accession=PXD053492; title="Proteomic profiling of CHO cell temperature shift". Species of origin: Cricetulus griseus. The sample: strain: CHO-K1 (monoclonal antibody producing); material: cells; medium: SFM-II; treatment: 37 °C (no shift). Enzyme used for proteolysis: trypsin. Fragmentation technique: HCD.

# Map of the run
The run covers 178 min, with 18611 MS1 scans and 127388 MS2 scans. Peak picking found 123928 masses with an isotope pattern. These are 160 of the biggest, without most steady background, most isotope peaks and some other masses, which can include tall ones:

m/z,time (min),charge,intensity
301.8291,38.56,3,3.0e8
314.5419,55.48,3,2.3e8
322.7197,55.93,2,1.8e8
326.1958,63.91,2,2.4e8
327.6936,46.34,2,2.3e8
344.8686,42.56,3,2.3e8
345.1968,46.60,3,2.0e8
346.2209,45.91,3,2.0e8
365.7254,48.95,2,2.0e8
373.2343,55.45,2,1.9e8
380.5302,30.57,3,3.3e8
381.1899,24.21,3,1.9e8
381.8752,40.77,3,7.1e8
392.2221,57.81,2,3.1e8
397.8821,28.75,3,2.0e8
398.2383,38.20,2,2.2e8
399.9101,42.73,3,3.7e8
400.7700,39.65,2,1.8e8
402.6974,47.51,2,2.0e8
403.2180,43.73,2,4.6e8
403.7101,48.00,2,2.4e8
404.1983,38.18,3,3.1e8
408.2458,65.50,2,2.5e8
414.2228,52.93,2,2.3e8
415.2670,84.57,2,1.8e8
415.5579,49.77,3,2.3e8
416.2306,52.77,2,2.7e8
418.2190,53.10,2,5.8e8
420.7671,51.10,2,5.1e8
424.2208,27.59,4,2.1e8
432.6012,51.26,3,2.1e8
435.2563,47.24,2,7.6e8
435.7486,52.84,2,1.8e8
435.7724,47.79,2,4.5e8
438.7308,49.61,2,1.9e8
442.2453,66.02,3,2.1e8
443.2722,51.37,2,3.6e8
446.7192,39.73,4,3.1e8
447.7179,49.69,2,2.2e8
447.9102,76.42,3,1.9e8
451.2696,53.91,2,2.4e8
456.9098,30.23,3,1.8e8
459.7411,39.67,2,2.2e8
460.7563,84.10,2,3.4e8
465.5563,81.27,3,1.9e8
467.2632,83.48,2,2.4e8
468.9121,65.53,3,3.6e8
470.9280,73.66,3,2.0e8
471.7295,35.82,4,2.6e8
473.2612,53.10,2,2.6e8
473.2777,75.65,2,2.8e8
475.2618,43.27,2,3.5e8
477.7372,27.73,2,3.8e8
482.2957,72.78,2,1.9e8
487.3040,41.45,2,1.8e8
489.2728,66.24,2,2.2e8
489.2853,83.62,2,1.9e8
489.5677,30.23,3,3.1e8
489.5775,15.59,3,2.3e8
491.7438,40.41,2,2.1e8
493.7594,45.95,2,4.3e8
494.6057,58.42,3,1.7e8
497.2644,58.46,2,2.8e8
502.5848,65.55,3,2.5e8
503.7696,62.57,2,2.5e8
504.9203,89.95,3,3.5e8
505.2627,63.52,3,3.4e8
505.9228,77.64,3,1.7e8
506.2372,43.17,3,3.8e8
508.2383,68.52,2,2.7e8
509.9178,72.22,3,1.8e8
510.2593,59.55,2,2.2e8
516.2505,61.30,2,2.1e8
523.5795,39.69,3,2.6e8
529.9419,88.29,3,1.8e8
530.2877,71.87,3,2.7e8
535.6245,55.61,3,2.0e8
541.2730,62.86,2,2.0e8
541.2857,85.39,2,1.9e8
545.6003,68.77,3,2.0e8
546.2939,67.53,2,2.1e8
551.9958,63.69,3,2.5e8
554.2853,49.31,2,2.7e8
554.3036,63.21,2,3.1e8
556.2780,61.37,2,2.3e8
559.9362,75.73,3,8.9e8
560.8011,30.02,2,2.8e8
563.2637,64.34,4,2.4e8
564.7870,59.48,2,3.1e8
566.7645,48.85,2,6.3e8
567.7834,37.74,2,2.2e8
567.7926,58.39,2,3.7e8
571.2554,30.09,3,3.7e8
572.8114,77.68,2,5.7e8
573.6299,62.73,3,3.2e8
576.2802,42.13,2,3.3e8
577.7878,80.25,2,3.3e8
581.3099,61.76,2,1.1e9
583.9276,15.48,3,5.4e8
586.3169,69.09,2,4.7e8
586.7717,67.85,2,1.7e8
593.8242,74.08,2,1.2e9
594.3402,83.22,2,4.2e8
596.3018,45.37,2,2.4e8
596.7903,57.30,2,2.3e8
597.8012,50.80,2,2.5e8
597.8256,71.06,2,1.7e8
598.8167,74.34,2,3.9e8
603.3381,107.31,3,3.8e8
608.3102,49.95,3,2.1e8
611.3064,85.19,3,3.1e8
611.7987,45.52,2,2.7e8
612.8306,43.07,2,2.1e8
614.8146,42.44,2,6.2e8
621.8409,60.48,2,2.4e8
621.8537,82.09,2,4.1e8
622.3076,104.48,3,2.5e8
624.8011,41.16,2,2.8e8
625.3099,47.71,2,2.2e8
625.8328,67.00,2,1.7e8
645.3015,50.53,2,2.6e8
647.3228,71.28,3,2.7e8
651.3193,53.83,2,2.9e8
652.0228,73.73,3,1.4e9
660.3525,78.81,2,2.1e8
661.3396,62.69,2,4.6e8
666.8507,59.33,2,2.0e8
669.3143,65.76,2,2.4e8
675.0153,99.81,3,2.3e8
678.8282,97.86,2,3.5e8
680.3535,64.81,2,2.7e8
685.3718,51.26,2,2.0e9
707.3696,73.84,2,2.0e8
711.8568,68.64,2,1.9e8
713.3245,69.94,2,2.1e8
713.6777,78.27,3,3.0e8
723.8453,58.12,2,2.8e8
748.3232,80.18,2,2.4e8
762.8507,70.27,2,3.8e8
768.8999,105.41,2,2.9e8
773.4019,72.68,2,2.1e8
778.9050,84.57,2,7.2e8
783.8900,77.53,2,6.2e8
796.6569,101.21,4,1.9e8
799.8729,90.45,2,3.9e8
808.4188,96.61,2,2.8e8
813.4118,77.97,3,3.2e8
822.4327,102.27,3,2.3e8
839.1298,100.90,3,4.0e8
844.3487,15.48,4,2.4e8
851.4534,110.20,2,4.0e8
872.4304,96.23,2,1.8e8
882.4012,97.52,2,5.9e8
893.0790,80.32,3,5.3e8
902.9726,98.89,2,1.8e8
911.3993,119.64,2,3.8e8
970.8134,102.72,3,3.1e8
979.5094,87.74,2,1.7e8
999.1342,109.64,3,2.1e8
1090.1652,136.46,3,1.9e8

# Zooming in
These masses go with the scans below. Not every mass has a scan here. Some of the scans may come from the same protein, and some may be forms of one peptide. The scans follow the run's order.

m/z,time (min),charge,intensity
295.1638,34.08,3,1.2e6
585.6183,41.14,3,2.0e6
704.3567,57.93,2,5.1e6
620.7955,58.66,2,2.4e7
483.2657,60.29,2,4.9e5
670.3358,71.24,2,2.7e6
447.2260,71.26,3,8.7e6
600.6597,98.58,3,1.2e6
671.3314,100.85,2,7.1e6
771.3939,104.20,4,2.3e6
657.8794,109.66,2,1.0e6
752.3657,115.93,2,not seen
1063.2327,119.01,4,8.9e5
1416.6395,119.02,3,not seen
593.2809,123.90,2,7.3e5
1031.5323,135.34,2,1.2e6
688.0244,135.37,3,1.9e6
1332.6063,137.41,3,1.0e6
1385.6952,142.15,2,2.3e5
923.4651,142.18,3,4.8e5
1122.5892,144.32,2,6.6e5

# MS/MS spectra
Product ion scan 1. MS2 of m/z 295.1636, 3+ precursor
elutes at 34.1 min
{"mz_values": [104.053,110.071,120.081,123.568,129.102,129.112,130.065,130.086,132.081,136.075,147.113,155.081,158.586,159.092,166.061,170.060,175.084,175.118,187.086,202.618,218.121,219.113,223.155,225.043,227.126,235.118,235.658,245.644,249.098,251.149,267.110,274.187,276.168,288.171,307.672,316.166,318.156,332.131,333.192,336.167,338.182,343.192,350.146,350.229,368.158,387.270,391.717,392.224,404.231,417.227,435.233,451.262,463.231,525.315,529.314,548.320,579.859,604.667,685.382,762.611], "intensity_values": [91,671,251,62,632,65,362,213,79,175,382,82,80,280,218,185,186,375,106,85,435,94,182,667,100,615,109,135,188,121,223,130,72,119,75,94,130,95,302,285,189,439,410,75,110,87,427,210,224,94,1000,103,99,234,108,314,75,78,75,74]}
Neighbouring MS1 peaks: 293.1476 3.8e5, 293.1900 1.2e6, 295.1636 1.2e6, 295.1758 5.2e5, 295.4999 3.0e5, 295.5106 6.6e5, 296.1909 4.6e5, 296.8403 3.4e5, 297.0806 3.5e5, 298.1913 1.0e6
Putative peptide: TPHIPYR, probability 99%
Annotation: 435.233 [y3], 110.071 [Imm-H], 343.192 [y5 2+], 218.121 [y3 2+], 391.717 [y6 2+], 175.118 [y1], 548.320 [y4], 336.167 [b3], 338.182 [y2], 136.075 [Imm-Y], 318.156 [b3-H2O], 685.382 [y5], 129.112 [Imm-R]

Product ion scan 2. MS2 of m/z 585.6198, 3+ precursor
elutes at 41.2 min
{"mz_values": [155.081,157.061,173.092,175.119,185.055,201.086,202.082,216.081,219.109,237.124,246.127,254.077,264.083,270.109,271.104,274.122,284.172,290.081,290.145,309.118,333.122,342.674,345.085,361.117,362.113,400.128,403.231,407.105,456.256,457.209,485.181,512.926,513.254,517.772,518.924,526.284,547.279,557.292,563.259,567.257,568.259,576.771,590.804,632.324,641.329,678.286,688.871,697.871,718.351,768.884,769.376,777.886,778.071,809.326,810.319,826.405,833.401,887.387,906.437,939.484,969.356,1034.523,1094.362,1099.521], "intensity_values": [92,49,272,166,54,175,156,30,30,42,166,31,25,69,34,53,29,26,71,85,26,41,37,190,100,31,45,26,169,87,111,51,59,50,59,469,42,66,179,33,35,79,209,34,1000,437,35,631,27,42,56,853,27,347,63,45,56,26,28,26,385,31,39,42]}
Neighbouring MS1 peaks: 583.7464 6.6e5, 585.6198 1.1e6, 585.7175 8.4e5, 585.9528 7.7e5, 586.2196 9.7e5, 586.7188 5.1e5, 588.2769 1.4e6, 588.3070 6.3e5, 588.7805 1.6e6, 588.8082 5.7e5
Putative peptide: AEC[+57.0215]LTEPVNREPPSR, probability 99%
Annotation: 641.329 [y11 2+], 777.886 [y13 2+], 697.871 [y12 2+], 526.284 [y9 2+], 173.092 [a2], 590.804 [y10 2+], 361.117 [b3], 201.086 [b2], 456.256 [y4], 175.119 [y1], 246.127 [internal C[+57.0215]L-CO], 576.771 [b10-H2O 2+], 518.924 [y13 3+], 833.401 [y14-H2O 2+], 769.376 [y13-NH3 2+], 274.122 [internal C[+57.0215]L], 517.772 [y9-NH3 2+], 768.884 [y13-H2O 2+], 688.871 [y12-H2O 2+], 632.324 [y11-H2O 2+], 333.122 [a3], 290.081 [internal EC[+57.0215]]

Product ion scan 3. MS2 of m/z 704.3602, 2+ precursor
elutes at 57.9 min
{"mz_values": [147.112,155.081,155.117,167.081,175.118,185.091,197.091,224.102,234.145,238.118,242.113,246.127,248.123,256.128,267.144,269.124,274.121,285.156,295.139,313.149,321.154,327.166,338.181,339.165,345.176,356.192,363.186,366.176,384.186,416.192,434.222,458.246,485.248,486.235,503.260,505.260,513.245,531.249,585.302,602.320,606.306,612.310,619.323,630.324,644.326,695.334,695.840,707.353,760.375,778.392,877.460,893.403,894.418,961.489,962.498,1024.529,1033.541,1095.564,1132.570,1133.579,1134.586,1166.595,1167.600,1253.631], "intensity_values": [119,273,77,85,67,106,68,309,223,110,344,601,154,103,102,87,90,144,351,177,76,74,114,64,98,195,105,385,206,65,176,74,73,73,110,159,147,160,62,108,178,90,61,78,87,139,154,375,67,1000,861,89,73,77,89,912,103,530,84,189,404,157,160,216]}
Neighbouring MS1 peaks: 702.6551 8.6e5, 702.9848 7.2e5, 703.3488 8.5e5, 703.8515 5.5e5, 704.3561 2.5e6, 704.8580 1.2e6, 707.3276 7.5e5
Putative peptide: GPSAAFVATTAAESK, probability 99%
Annotation: 778.392 [y8], 1024.529 [y10], 877.460 [y9], 1095.564 [y11], 366.176 [b5-H2O], 707.353 [y7], 295.139 [b4-H2O], 242.113 [b3], 224.102 [b3-H2O], 155.081 [b2], 234.145 [y2], 1253.631 [y13], 384.186 [b5], 356.192 [a5], 606.306 [y6], 313.149 [b4], 434.222 [y4], 531.249 [b6], 1167.600 [y12 isotope], 505.260 [y5], 1166.595 [y12], 695.840 [prec-NH3 2+], 513.245 [b6-H2O], 285.156 [a4], 147.112 [y1], 238.118 [internal PSA-H2O], 503.260 [a6], 185.091 [internal PS], 363.186 [y3], 256.128 [internal PSA], 345.176 [y3-H2O], 612.310 [b7-H2O], 167.081 [internal PS-H2O], 630.324 [b7], 327.166 [internal PSAA], 760.375 [y8-H2O]

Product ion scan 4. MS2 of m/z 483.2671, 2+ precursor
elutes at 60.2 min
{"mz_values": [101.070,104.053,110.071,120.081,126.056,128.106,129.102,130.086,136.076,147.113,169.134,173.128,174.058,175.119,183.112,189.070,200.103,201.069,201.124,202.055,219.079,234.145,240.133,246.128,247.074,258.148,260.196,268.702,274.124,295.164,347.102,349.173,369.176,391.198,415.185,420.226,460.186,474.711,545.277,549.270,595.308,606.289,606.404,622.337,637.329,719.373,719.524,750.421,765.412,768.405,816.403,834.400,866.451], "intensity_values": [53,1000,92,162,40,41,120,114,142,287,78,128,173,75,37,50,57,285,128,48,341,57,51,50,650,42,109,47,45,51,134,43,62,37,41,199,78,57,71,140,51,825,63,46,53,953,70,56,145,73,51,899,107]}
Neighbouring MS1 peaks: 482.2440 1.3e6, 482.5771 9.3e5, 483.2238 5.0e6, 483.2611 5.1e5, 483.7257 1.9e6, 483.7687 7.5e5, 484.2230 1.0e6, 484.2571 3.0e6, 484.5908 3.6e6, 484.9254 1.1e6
Putative peptide: VTGLFVDSK, probability 99%
Annotation: 147.113 [y1], 120.081 [Imm-F], 765.412 [y7], 173.128 [a2], 201.124 [b2], 129.102 [y1-H2O], 130.086 [y1-NH3], 866.451 [y8], 234.145 [y2], 240.133 [b3-H2O], 595.308 [y5], 349.173 [y3], 258.148 [b3], 183.112 [b2-H2O]
Likely also present: MDLGEC[+57.0215]LK, charge 2, m/z 483.22; its peaks: 247.074 [b2], 260.196 [y2], 420.226 [y3], 549.270 [y4], 606.289 [y5], 719.373 [y6], 834.400 [y7]

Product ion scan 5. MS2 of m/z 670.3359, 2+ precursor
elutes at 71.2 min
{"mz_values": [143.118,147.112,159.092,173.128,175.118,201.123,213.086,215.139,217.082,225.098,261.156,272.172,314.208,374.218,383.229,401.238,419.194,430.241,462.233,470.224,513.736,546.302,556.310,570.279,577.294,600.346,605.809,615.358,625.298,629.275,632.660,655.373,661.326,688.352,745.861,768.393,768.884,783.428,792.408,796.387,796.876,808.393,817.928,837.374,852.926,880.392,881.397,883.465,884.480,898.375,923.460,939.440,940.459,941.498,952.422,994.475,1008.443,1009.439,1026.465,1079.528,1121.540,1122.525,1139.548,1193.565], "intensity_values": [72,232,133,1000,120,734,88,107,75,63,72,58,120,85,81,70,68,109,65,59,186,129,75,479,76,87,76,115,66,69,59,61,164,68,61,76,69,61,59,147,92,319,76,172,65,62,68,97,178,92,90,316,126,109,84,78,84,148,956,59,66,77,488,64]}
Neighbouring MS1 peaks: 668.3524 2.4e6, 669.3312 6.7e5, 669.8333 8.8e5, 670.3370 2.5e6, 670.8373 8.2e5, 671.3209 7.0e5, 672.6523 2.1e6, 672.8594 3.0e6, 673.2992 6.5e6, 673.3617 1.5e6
Putative peptide: SIISMFDRENK, probability 99%
Annotation: 173.128 [a2], 1026.465 [y8], 201.123 [b2], 1139.548 [y9], 570.279 [y9 2+], 808.393 [y6], 939.440 [y7], 147.112 [y1], 513.736 [y8 2+], 661.326 [y5], 1009.439 [y8-NH3], 546.302 [y4], 314.208 [b3], 1008.443 [y8-H2O], 383.229 [b4-H2O], 1122.525 [y9-NH3], 261.156 [y2], 401.238 [b4], 1121.540 [y9-H2O], 1193.565 [b10], 1079.528 [b9], 470.224 [y7 2+]

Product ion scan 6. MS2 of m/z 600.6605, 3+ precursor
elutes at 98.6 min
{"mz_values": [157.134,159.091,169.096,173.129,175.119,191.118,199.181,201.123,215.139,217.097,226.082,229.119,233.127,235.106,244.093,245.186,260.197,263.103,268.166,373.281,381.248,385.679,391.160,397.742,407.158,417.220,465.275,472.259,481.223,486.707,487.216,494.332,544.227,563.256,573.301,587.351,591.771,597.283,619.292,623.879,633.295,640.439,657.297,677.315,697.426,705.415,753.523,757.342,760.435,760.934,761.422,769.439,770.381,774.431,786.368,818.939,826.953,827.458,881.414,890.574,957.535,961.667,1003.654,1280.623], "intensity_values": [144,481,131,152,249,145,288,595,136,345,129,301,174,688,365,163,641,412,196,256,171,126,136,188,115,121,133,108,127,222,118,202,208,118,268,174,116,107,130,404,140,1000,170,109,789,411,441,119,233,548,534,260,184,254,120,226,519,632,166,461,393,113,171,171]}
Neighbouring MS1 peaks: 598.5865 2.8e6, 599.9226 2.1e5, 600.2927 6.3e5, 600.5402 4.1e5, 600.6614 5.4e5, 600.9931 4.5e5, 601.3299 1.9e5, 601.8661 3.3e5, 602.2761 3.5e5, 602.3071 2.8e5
Putative peptide: FDQYNELHLPAVILK, probability 99%
Annotation: 640.439 [y6], 235.106 [a2], 260.197 [y2], 827.458 [y14 2+ isotope], 760.934 [y13-NH3 2+], 826.953 [y14 2+], 890.574 [y8], 753.523 [y7], 263.103 [b2], 705.415 [y12 2+], 623.879 [y11 2+], 769.439 [y13 2+], 373.281 [y3], 760.435 [y13-H2O 2+], 494.332 [internal PAVIL], 268.166 [internal PAV], 381.248 [internal LPAV], 391.160 [b3], 407.158 [internal DQY]

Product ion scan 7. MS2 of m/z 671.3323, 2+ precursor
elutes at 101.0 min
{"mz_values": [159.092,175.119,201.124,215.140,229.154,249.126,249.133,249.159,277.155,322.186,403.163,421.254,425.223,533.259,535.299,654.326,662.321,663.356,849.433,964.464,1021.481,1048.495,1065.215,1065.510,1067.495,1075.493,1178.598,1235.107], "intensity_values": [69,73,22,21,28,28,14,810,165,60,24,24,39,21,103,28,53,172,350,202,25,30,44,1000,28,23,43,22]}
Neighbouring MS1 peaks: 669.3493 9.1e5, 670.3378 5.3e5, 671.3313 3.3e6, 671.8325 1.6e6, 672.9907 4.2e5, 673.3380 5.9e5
Putative peptide: YITDWQNVFR, probability 99%
Annotation: 1065.510 [y8], 249.159 [a2], 849.433 [y6], 964.464 [y7], 663.356 [y5], 277.155 [b2], 535.299 [y4], 175.119 [y1], 159.092 [Imm-W], 322.186 [y2], 662.321 [prec-H2O 2+], 1178.598 [y9], 425.223 [y6 2+], 1048.495 [y8-NH3], 403.163 [internal TDW], 421.254 [y3], 215.140 [internal IT], 533.259 [y8 2+]

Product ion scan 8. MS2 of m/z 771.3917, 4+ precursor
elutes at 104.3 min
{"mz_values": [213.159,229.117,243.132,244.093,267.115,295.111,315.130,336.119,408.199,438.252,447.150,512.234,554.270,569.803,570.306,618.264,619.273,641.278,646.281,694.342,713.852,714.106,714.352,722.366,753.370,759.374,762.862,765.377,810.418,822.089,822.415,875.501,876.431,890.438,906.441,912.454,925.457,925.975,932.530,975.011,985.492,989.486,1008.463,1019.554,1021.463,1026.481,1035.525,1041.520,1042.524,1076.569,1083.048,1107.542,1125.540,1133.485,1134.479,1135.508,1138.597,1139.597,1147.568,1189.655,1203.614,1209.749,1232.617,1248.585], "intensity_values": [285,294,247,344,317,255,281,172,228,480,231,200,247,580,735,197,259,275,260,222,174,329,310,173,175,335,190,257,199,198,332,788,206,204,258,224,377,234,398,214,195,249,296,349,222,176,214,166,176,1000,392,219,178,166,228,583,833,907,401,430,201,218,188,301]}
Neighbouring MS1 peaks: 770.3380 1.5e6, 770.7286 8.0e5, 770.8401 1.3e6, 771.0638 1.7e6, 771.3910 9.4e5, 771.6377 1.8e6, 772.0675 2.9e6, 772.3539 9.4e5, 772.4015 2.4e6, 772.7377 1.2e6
Putative peptide: LVQDYGLESEVAQHLATTYGDKAFEVAK, probability 60%
Annotation: 1147.568 [y21 2+], 1083.048 [y20 2+], 213.159 [b2], 765.377 [y21 3+], 975.011 [y18 2+], 876.431 [y24 3+], 822.089 [y23 3+], 1232.617 [y23 2+], 722.366 [y20 3+]

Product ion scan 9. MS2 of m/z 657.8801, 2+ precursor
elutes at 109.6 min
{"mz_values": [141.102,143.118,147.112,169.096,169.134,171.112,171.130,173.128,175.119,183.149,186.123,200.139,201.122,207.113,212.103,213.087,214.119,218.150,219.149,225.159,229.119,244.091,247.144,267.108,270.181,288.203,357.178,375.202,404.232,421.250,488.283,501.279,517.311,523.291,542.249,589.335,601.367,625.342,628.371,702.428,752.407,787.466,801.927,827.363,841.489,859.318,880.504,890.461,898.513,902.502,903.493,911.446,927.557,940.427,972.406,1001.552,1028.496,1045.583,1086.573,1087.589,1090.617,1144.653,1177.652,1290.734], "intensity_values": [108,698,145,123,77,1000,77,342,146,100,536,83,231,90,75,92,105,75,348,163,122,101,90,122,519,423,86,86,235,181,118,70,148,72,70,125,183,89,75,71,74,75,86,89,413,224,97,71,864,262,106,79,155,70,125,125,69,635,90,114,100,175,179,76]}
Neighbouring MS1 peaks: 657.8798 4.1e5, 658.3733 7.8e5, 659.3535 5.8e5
Putative peptide: AVVFGPNLLWAK, probability 99%
Annotation: 171.112 [b2], 898.513 [y8], 143.118 [a2], 1045.583 [y9], 270.181 [b3], 841.489 [y7], 219.149 [internal VF-CO], 404.232 [y3], 201.122 [y2-NH3], 421.250 [y7 2+], 1144.653 [y10], 517.311 [y4], 147.112 [y1], 247.144 [internal VF], 200.139 [y2-H2O], 218.150 [y2], 212.103 [internal PN], 523.291 [y9 2+]

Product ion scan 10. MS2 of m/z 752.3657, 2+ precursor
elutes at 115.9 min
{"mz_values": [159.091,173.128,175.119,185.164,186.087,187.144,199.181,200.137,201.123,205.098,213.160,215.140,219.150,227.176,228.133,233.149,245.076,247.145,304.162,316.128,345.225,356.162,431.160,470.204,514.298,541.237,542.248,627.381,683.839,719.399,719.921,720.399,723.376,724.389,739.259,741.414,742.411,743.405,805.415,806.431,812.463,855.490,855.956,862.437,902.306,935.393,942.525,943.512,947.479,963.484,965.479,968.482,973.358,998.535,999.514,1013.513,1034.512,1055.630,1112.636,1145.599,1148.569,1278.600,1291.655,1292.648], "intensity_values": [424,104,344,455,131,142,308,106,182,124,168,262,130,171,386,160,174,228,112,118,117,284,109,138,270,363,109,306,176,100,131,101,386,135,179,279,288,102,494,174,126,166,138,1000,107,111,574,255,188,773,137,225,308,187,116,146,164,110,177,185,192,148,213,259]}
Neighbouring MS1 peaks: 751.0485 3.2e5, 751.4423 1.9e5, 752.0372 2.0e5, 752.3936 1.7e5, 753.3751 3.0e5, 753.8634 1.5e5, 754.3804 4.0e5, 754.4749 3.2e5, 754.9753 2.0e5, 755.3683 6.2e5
Putative peptide: C[+39.9949]VINATGPFTDAVR, probability 70%
Annotation: 862.437 [y8], 963.484 [y9], 805.415 [y7], 541.237 [b5], 175.119 [y1], 356.162 [b3], 1148.569 [y11], 1034.512 [y10], 470.204 [b4], 345.225 [y3]

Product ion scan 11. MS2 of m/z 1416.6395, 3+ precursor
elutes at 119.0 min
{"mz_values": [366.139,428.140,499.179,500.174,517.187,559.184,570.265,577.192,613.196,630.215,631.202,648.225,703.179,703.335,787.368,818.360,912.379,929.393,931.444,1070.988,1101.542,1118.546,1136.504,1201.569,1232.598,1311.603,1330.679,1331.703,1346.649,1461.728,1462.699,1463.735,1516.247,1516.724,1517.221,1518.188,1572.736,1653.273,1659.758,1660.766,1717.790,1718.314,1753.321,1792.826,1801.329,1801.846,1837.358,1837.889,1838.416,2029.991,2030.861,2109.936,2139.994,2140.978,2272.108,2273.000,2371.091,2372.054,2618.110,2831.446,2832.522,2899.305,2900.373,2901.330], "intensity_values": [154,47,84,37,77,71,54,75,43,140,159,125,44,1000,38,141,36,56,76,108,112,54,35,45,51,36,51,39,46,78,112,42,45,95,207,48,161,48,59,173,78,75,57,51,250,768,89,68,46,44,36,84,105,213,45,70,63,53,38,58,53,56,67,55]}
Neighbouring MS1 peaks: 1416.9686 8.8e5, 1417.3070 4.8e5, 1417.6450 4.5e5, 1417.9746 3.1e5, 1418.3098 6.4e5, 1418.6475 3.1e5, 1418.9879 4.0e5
Putative peptide: MDDNTAPAIC[+57.0215]QPSAGVHIVMPGYYSPENMGLLDPATSDGR, probability 90%
Annotation: 703.335 [y7], 1572.736 [y15], 631.202 [b6-NH3], 818.360 [y8], 630.215 [b6-H2O], 648.225 [b6], 1101.542 [y11], 2139.994 [y20], 931.444 [y9], 577.192 [b5], 559.184 [b5-H2O], 1659.758 [y16], 929.393 [b9], 570.265 [internal PAIC[+57.0215]Q], 1232.598 [y12], 1346.649 [y13], 1516.247 [y29 2+], 912.379 [b9-NH3]

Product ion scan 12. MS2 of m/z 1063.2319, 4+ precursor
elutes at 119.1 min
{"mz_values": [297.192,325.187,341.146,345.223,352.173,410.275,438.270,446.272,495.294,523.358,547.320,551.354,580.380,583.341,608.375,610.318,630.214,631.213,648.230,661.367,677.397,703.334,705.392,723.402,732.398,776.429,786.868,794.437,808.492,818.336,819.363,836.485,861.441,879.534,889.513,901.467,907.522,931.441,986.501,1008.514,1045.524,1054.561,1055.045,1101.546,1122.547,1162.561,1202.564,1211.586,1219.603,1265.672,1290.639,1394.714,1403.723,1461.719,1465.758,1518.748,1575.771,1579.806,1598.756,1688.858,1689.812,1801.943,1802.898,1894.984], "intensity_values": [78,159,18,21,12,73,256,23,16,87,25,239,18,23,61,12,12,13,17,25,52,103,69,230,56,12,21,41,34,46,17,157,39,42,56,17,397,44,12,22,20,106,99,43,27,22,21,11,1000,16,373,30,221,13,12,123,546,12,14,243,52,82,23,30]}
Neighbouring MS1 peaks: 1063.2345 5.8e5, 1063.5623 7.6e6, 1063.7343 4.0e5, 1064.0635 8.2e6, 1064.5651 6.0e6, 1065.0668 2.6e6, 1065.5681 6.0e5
Putative peptide: MDDNTAPAIC[+57.0215]QPSAGVHIVMPGYYSPENMGLLDPATSDGR picked at isotope +2, probability 55%
Annotation: 703.334 [y7], 931.441 [y9], 1101.546 [y11], 786.868 [y15 2+], 648.230 [b6], 631.213 [b6-NH3], 352.173 [y7 2+], 630.214 [b6-H2O]

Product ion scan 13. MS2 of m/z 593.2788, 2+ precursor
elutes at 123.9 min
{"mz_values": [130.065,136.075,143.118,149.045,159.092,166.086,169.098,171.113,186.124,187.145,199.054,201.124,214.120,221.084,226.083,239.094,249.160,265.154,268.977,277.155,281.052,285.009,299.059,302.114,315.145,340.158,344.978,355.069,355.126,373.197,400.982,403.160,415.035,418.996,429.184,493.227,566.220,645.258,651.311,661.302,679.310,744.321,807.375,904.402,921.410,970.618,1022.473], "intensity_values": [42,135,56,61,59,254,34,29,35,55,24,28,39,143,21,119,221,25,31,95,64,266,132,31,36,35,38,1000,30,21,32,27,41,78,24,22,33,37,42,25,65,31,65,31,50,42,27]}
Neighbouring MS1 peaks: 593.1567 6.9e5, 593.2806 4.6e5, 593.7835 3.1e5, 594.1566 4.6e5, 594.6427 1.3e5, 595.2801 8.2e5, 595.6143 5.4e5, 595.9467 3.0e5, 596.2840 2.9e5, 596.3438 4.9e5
Putative peptide: YITDWQNVF, probability 99%
Annotation: 166.086 [y1], 249.160 [a2], 136.075 [Imm-Y], 277.155 [b2], 807.375 [b6], 679.310 [b5], 159.092 [Imm-W], 921.410 [b7], 651.311 [a5], 403.160 [internal TDW], 661.302 [b5-H2O], 265.154 [y2], 493.227 [b4]

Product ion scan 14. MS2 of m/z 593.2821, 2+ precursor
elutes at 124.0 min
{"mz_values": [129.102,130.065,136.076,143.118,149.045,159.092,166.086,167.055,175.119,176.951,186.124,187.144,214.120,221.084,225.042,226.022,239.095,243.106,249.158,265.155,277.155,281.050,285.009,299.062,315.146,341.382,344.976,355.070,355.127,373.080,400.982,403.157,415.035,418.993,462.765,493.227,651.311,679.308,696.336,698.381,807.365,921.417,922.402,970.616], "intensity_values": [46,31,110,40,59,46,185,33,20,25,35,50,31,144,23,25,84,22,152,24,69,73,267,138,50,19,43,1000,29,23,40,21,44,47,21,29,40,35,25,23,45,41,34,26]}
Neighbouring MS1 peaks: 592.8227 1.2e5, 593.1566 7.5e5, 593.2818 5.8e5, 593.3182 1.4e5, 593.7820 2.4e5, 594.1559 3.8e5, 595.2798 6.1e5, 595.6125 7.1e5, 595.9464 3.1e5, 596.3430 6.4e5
The same precursor as scan 13 and at about the same time. Recurring here: that scan's b2, b4, b5, b6, b7, y1 and y2.
Putative peptide: YITDWQNVF, probability 99%
Annotation: 166.086 [y1], 249.158 [a2], 136.076 [Imm-Y], 277.155 [b2], 159.092 [Imm-W], 807.365 [b6], 921.417 [b7], 651.311 [a5], 679.308 [b5], 493.227 [b4], 265.155 [y2]

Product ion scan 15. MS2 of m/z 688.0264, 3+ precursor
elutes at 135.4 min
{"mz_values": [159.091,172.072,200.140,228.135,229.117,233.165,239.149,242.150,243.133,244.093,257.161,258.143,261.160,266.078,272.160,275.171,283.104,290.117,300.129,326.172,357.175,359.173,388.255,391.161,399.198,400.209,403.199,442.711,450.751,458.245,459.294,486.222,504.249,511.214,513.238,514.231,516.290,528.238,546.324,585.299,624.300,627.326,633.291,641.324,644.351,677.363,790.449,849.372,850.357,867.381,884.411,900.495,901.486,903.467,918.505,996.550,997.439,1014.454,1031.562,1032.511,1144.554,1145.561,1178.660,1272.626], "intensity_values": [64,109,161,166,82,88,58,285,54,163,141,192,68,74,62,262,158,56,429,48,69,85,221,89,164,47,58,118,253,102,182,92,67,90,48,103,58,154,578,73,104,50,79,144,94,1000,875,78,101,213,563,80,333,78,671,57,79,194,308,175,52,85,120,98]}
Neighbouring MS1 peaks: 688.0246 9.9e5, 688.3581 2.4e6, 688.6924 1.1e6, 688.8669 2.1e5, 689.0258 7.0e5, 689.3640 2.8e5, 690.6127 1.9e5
Putative peptide: NGQVELNEFLQLMSAIQK, probability 99%
Annotation: 677.363 [y6], 790.449 [y7], 918.505 [y8], 546.324 [y5], 884.411 [b8], 300.129 [b3], 901.486 [y8-NH3], 242.150 [internal LQ], 275.171 [y2], 450.751 [y8-H2O 2+], 388.255 [y3], 867.381 [b8-NH3], 1014.454 [b9-NH3], 258.143 [y2-NH3], 459.294 [y4], 228.135 [internal QV], 399.198 [b4], 244.093 [internal NE], 200.140 [internal QV-CO], 283.104 [b3-NH3], 528.238 [b5], 641.324 [b6], 257.161 [y2-H2O], 1178.660 [y10], 172.072 [b2], 624.300 [b6-NH3], 1272.626 [b11], 486.222 [internal ELNE], 511.214 [b5-NH3], 391.161 [internal NEF], 233.165 [internal FL-CO], 229.117 [internal VE], 900.495 [y8-H2O], 357.175 [internal QVE], 261.160 [internal FL], 272.160 [internal SAI], 403.199 [internal LMSA], 290.117 [internal MSA], 243.133 [internal EL], 1144.554 [b10]

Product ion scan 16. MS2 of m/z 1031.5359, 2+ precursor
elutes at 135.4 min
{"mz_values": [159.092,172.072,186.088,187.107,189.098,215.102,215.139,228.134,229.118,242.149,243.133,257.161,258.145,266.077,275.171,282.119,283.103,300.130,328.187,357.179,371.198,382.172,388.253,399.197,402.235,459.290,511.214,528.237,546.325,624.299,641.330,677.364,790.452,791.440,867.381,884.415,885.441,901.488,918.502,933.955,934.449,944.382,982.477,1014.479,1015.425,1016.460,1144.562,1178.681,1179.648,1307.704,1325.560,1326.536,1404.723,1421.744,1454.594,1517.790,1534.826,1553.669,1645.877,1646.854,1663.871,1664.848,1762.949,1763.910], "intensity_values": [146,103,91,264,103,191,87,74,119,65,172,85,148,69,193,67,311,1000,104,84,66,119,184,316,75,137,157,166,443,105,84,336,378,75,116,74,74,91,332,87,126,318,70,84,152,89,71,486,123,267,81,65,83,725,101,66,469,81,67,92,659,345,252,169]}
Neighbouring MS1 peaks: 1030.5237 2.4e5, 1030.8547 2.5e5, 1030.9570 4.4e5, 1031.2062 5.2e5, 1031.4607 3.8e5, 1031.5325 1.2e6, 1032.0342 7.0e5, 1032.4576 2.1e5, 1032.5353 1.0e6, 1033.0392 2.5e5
Same neutral mass as scan 15, at another charge and at about the same time. Shared peaks include that scan's b10, y2, y3, y4, y5, y6, y7 and y8.
Putative peptide: NGQVELNEFLQLMSAIQK, probability 99%
Annotation: 300.130 [b3], 1421.744 [y12], 1663.871 [y14], 1534.826 [y13], 546.325 [y5], 790.452 [y7], 677.364 [y6], 918.502 [y8], 399.197 [b4], 283.103 [b3-NH3], 1307.704 [y11], 1762.949 [y15], 275.171 [y2], 388.253 [y3], 243.133 [internal EL], 528.237 [b5], 511.214 [b5-NH3], 258.145 [y2-NH3], 459.290 [y4], 382.172 [b4-NH3], 229.118 [internal VE], 867.381 [b8-NH3], 624.299 [b6-NH3], 172.072 [b2], 1646.854 [y14-NH3], 186.088 [internal GQ], 901.488 [y8-NH3], 215.139 [internal EL-CO], 257.161 [y2-H2O], 641.330 [b6], 357.179 [internal QVE], 1404.723 [y12-NH3], 884.415 [b8], 228.134 [internal QV], 1144.562 [b10], 282.119 [b3-H2O], 1645.877 [y14-H2O], 1517.790 [y13-NH3], 242.149 [internal LQ]

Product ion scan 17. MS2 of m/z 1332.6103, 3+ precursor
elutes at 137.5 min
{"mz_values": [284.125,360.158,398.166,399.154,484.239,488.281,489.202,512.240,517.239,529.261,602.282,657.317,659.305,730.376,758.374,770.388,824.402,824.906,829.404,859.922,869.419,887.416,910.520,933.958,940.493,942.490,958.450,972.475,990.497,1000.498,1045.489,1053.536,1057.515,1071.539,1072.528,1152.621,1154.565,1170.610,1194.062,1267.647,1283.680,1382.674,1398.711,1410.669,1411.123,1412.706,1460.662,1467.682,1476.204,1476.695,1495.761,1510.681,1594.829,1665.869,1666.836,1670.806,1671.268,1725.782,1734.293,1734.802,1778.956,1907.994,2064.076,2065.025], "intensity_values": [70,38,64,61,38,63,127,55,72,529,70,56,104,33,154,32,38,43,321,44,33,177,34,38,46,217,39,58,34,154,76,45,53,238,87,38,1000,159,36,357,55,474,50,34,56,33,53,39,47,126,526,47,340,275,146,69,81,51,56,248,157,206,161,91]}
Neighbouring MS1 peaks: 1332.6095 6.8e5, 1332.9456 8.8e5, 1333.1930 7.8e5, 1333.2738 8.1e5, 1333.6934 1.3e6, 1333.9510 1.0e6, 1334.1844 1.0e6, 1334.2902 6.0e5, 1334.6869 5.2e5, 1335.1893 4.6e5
Putative peptide: KEPEERPTFEYLQAFLEDYFTSTEPQYQPGENL, probability 60%
Annotation: 529.261 [y5], 1045.489 [y9], 657.317 [y6], 1734.293 [b28 2+], 512.240 [y5-NH3], 1725.782 [b28-NH3 2+], 859.922 [b14 2+], 824.906 [b13 2+ isotope], 1467.682 [b24-NH3 2+], 484.239 [b4], 824.402 [b13 2+]
Likely also present: MVEEIGVELAVLDLPDLPEDELAR, charge 2, m/z 1333.18; its peaks: 360.158 [b3], 488.281 [y4], 489.202 [b4], 602.282 [b5], 659.305 [b6], 758.374 [b7], 829.404 [y7], 887.416 [b8], 942.490 [y8], 1000.498 [b9], 1057.515 [y9], 1071.539 [b10], 1154.565 [y10], 1170.610 [b11], 1267.647 [y11], 1382.674 [y12], 1398.711 [b13], 1495.761 [y13], 1594.829 [y14], 1665.869 [y15], 1778.956 [y16], 1907.994 [y17], 2064.076 [y19]

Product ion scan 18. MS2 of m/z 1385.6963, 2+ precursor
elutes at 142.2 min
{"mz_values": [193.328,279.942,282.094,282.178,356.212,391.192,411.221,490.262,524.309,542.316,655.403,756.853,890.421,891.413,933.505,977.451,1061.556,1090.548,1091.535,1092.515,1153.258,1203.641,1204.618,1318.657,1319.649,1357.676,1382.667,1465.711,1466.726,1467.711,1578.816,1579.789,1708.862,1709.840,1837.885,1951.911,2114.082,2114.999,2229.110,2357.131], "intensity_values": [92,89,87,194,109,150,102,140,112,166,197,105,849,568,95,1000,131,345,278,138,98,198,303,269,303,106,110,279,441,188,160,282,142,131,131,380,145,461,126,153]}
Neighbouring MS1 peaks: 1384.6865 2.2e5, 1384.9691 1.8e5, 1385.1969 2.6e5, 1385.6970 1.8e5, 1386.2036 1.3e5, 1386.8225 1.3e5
Putative peptide: VSLLEIYN[+0.9840]EELFDLLSPSTDVSER picked at isotope +1, probability 90%
Annotation: 977.451 [y9], 890.421 [y8], 2114.999 [y18], 1466.726 [y13 isotope], 1951.911 [y17], 1090.548 [y10], 1319.649 [y12 isotope], 1465.711 [y13], 1318.657 [y12], 1203.641 [y11], 655.403 [b6], 282.178 [b3-H2O], 542.316 [b5], 1578.816 [y14], 2357.131 [y20], 391.192 [y3], 490.262 [y4], 524.309 [b5-H2O], 933.505 [b8]

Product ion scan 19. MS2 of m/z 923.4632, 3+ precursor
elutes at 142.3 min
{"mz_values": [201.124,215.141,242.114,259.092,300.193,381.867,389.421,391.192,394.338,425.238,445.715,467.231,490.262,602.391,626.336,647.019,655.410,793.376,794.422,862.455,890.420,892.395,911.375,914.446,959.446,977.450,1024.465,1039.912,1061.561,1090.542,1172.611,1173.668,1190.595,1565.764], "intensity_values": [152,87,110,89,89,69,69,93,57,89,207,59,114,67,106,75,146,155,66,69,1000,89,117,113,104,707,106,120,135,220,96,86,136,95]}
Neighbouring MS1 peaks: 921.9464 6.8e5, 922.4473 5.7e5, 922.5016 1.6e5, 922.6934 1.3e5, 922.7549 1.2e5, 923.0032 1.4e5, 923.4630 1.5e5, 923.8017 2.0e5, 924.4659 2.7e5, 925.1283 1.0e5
Putative peptide: VSLLEIYNEELFDLLSPSTDVSER, probability 90%
Annotation: 890.420 [y8], 977.450 [y9], 1090.542 [y10], 445.715 [y8 2+], 793.376 [y7], 201.124 [internal SL], 655.410 [b6], 1190.595 [b10], 1061.561 [b9], 490.262 [y4], 959.446 [y9-H2O], 1565.764 [b13], 391.192 [y3], 259.092 [internal EE], 300.193 [b3]

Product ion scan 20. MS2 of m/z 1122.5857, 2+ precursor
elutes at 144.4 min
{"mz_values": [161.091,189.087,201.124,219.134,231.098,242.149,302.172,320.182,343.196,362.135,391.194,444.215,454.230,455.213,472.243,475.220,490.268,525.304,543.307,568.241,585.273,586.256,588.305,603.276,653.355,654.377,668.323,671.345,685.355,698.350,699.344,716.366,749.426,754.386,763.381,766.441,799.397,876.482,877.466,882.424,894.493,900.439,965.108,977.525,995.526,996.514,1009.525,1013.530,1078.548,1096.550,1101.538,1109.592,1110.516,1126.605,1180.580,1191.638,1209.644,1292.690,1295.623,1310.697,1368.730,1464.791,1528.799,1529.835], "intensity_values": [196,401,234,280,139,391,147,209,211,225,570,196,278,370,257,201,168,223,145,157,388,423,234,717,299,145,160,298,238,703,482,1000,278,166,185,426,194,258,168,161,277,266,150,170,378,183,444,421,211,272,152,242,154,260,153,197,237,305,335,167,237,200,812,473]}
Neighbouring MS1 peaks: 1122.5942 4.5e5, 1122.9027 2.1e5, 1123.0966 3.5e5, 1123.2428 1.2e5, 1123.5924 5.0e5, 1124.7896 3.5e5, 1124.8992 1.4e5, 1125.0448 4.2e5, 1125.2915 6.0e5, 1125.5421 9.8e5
Putative peptide: not identified

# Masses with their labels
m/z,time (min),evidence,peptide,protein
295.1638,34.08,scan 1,TPHIPYR,Kinesin-like protein KIF11 (A0A9J7HDL4)
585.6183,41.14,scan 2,AEC[+57.0215]LTEPVNREPPSR,Gpd2
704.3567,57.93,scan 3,GPSAAFVATTAAESK,Src
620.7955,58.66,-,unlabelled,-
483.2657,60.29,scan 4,VTGLFVDSK,Kinesin-like protein KIF11 (A0A9J7HDL4)
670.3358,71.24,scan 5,SIISMFDRENK,Pdcd6
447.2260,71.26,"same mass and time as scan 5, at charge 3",SIISMFDRENK,Pdcd6
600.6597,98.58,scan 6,FDQYNELHLPAVILK,Arhgap1
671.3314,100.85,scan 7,YITDWQNVFR,Pdcd6
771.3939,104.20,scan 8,LVQDYGLESEVAQHLATTYGDKAFEVAK (uncertain),"Gpd2, if the peptide is right"
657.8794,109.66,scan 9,AVVFGPNLLWAK,Arhgap1
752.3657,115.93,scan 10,C[+39.9949]VINATGPFTDAVR (uncertain),"Gpd2, if the peptide is right"
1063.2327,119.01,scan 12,MDDNTAPAIC[+57.0215]QPSAGVHIVMPGYYSPENMGLLDPATSDGR picked at isotope +2 (uncertain),"Gpd2, if the peptide is right"
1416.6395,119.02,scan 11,MDDNTAPAIC[+57.0215]QPSAGVHIVMPGYYSPENMGLLDPATSDGR,Gpd2
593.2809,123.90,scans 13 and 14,YITDWQNVF,Pdcd6
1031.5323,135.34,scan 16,NGQVELNEFLQLMSAIQK,Gpd2
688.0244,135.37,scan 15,NGQVELNEFLQLMSAIQK,Gpd2
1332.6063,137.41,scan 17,KEPEERPTFEYLQAFLEDYFTSTEPQYQPGENL (uncertain),"Src, if the peptide is right"
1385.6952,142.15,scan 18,VSLLEIYN[+0.9840]EELFDLLSPSTDVSER picked at isotope +1,Kinesin-like protein KIF11 (A0A9J7HDL4)
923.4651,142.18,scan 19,VSLLEIYNEELFDLLSPSTDVSER,Kinesin-like protein KIF11 (A0A9J7HDL4)
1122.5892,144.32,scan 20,unlabelled,-

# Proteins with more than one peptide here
- Scans 1, 4, 18 and 19: 3 peptides of Kinesin-like protein KIF11 (LOC113839111, A0A9J7HDL4). These scans cover residues 158-181, 306-312 and 436-444 of its 1051 residues.
- Scans 2, 11, 15 and 16: 3 peptides of Glycerol-3-phosphate dehydrogenase (Gpd2, G3HT22). These scans cover residues 43-57, 300-339 and 676-693 of its 727 residues. Scans 8, 10 and 12 may belong here too.
- Scans 5, 7, 13 and 14: 3 peptides of Programmed cell death protein 6 (Pdcd6, A0A8C2LMF5). These scans cover residues 67-77 and 91-100 of its 191 residues.
- Scans 6 and 9: 2 peptides of Rho GTPase-activating protein 1 (Arhgap1, G3GYJ1). These scans cover residues 305-319 and 393-404 of its 439 residues.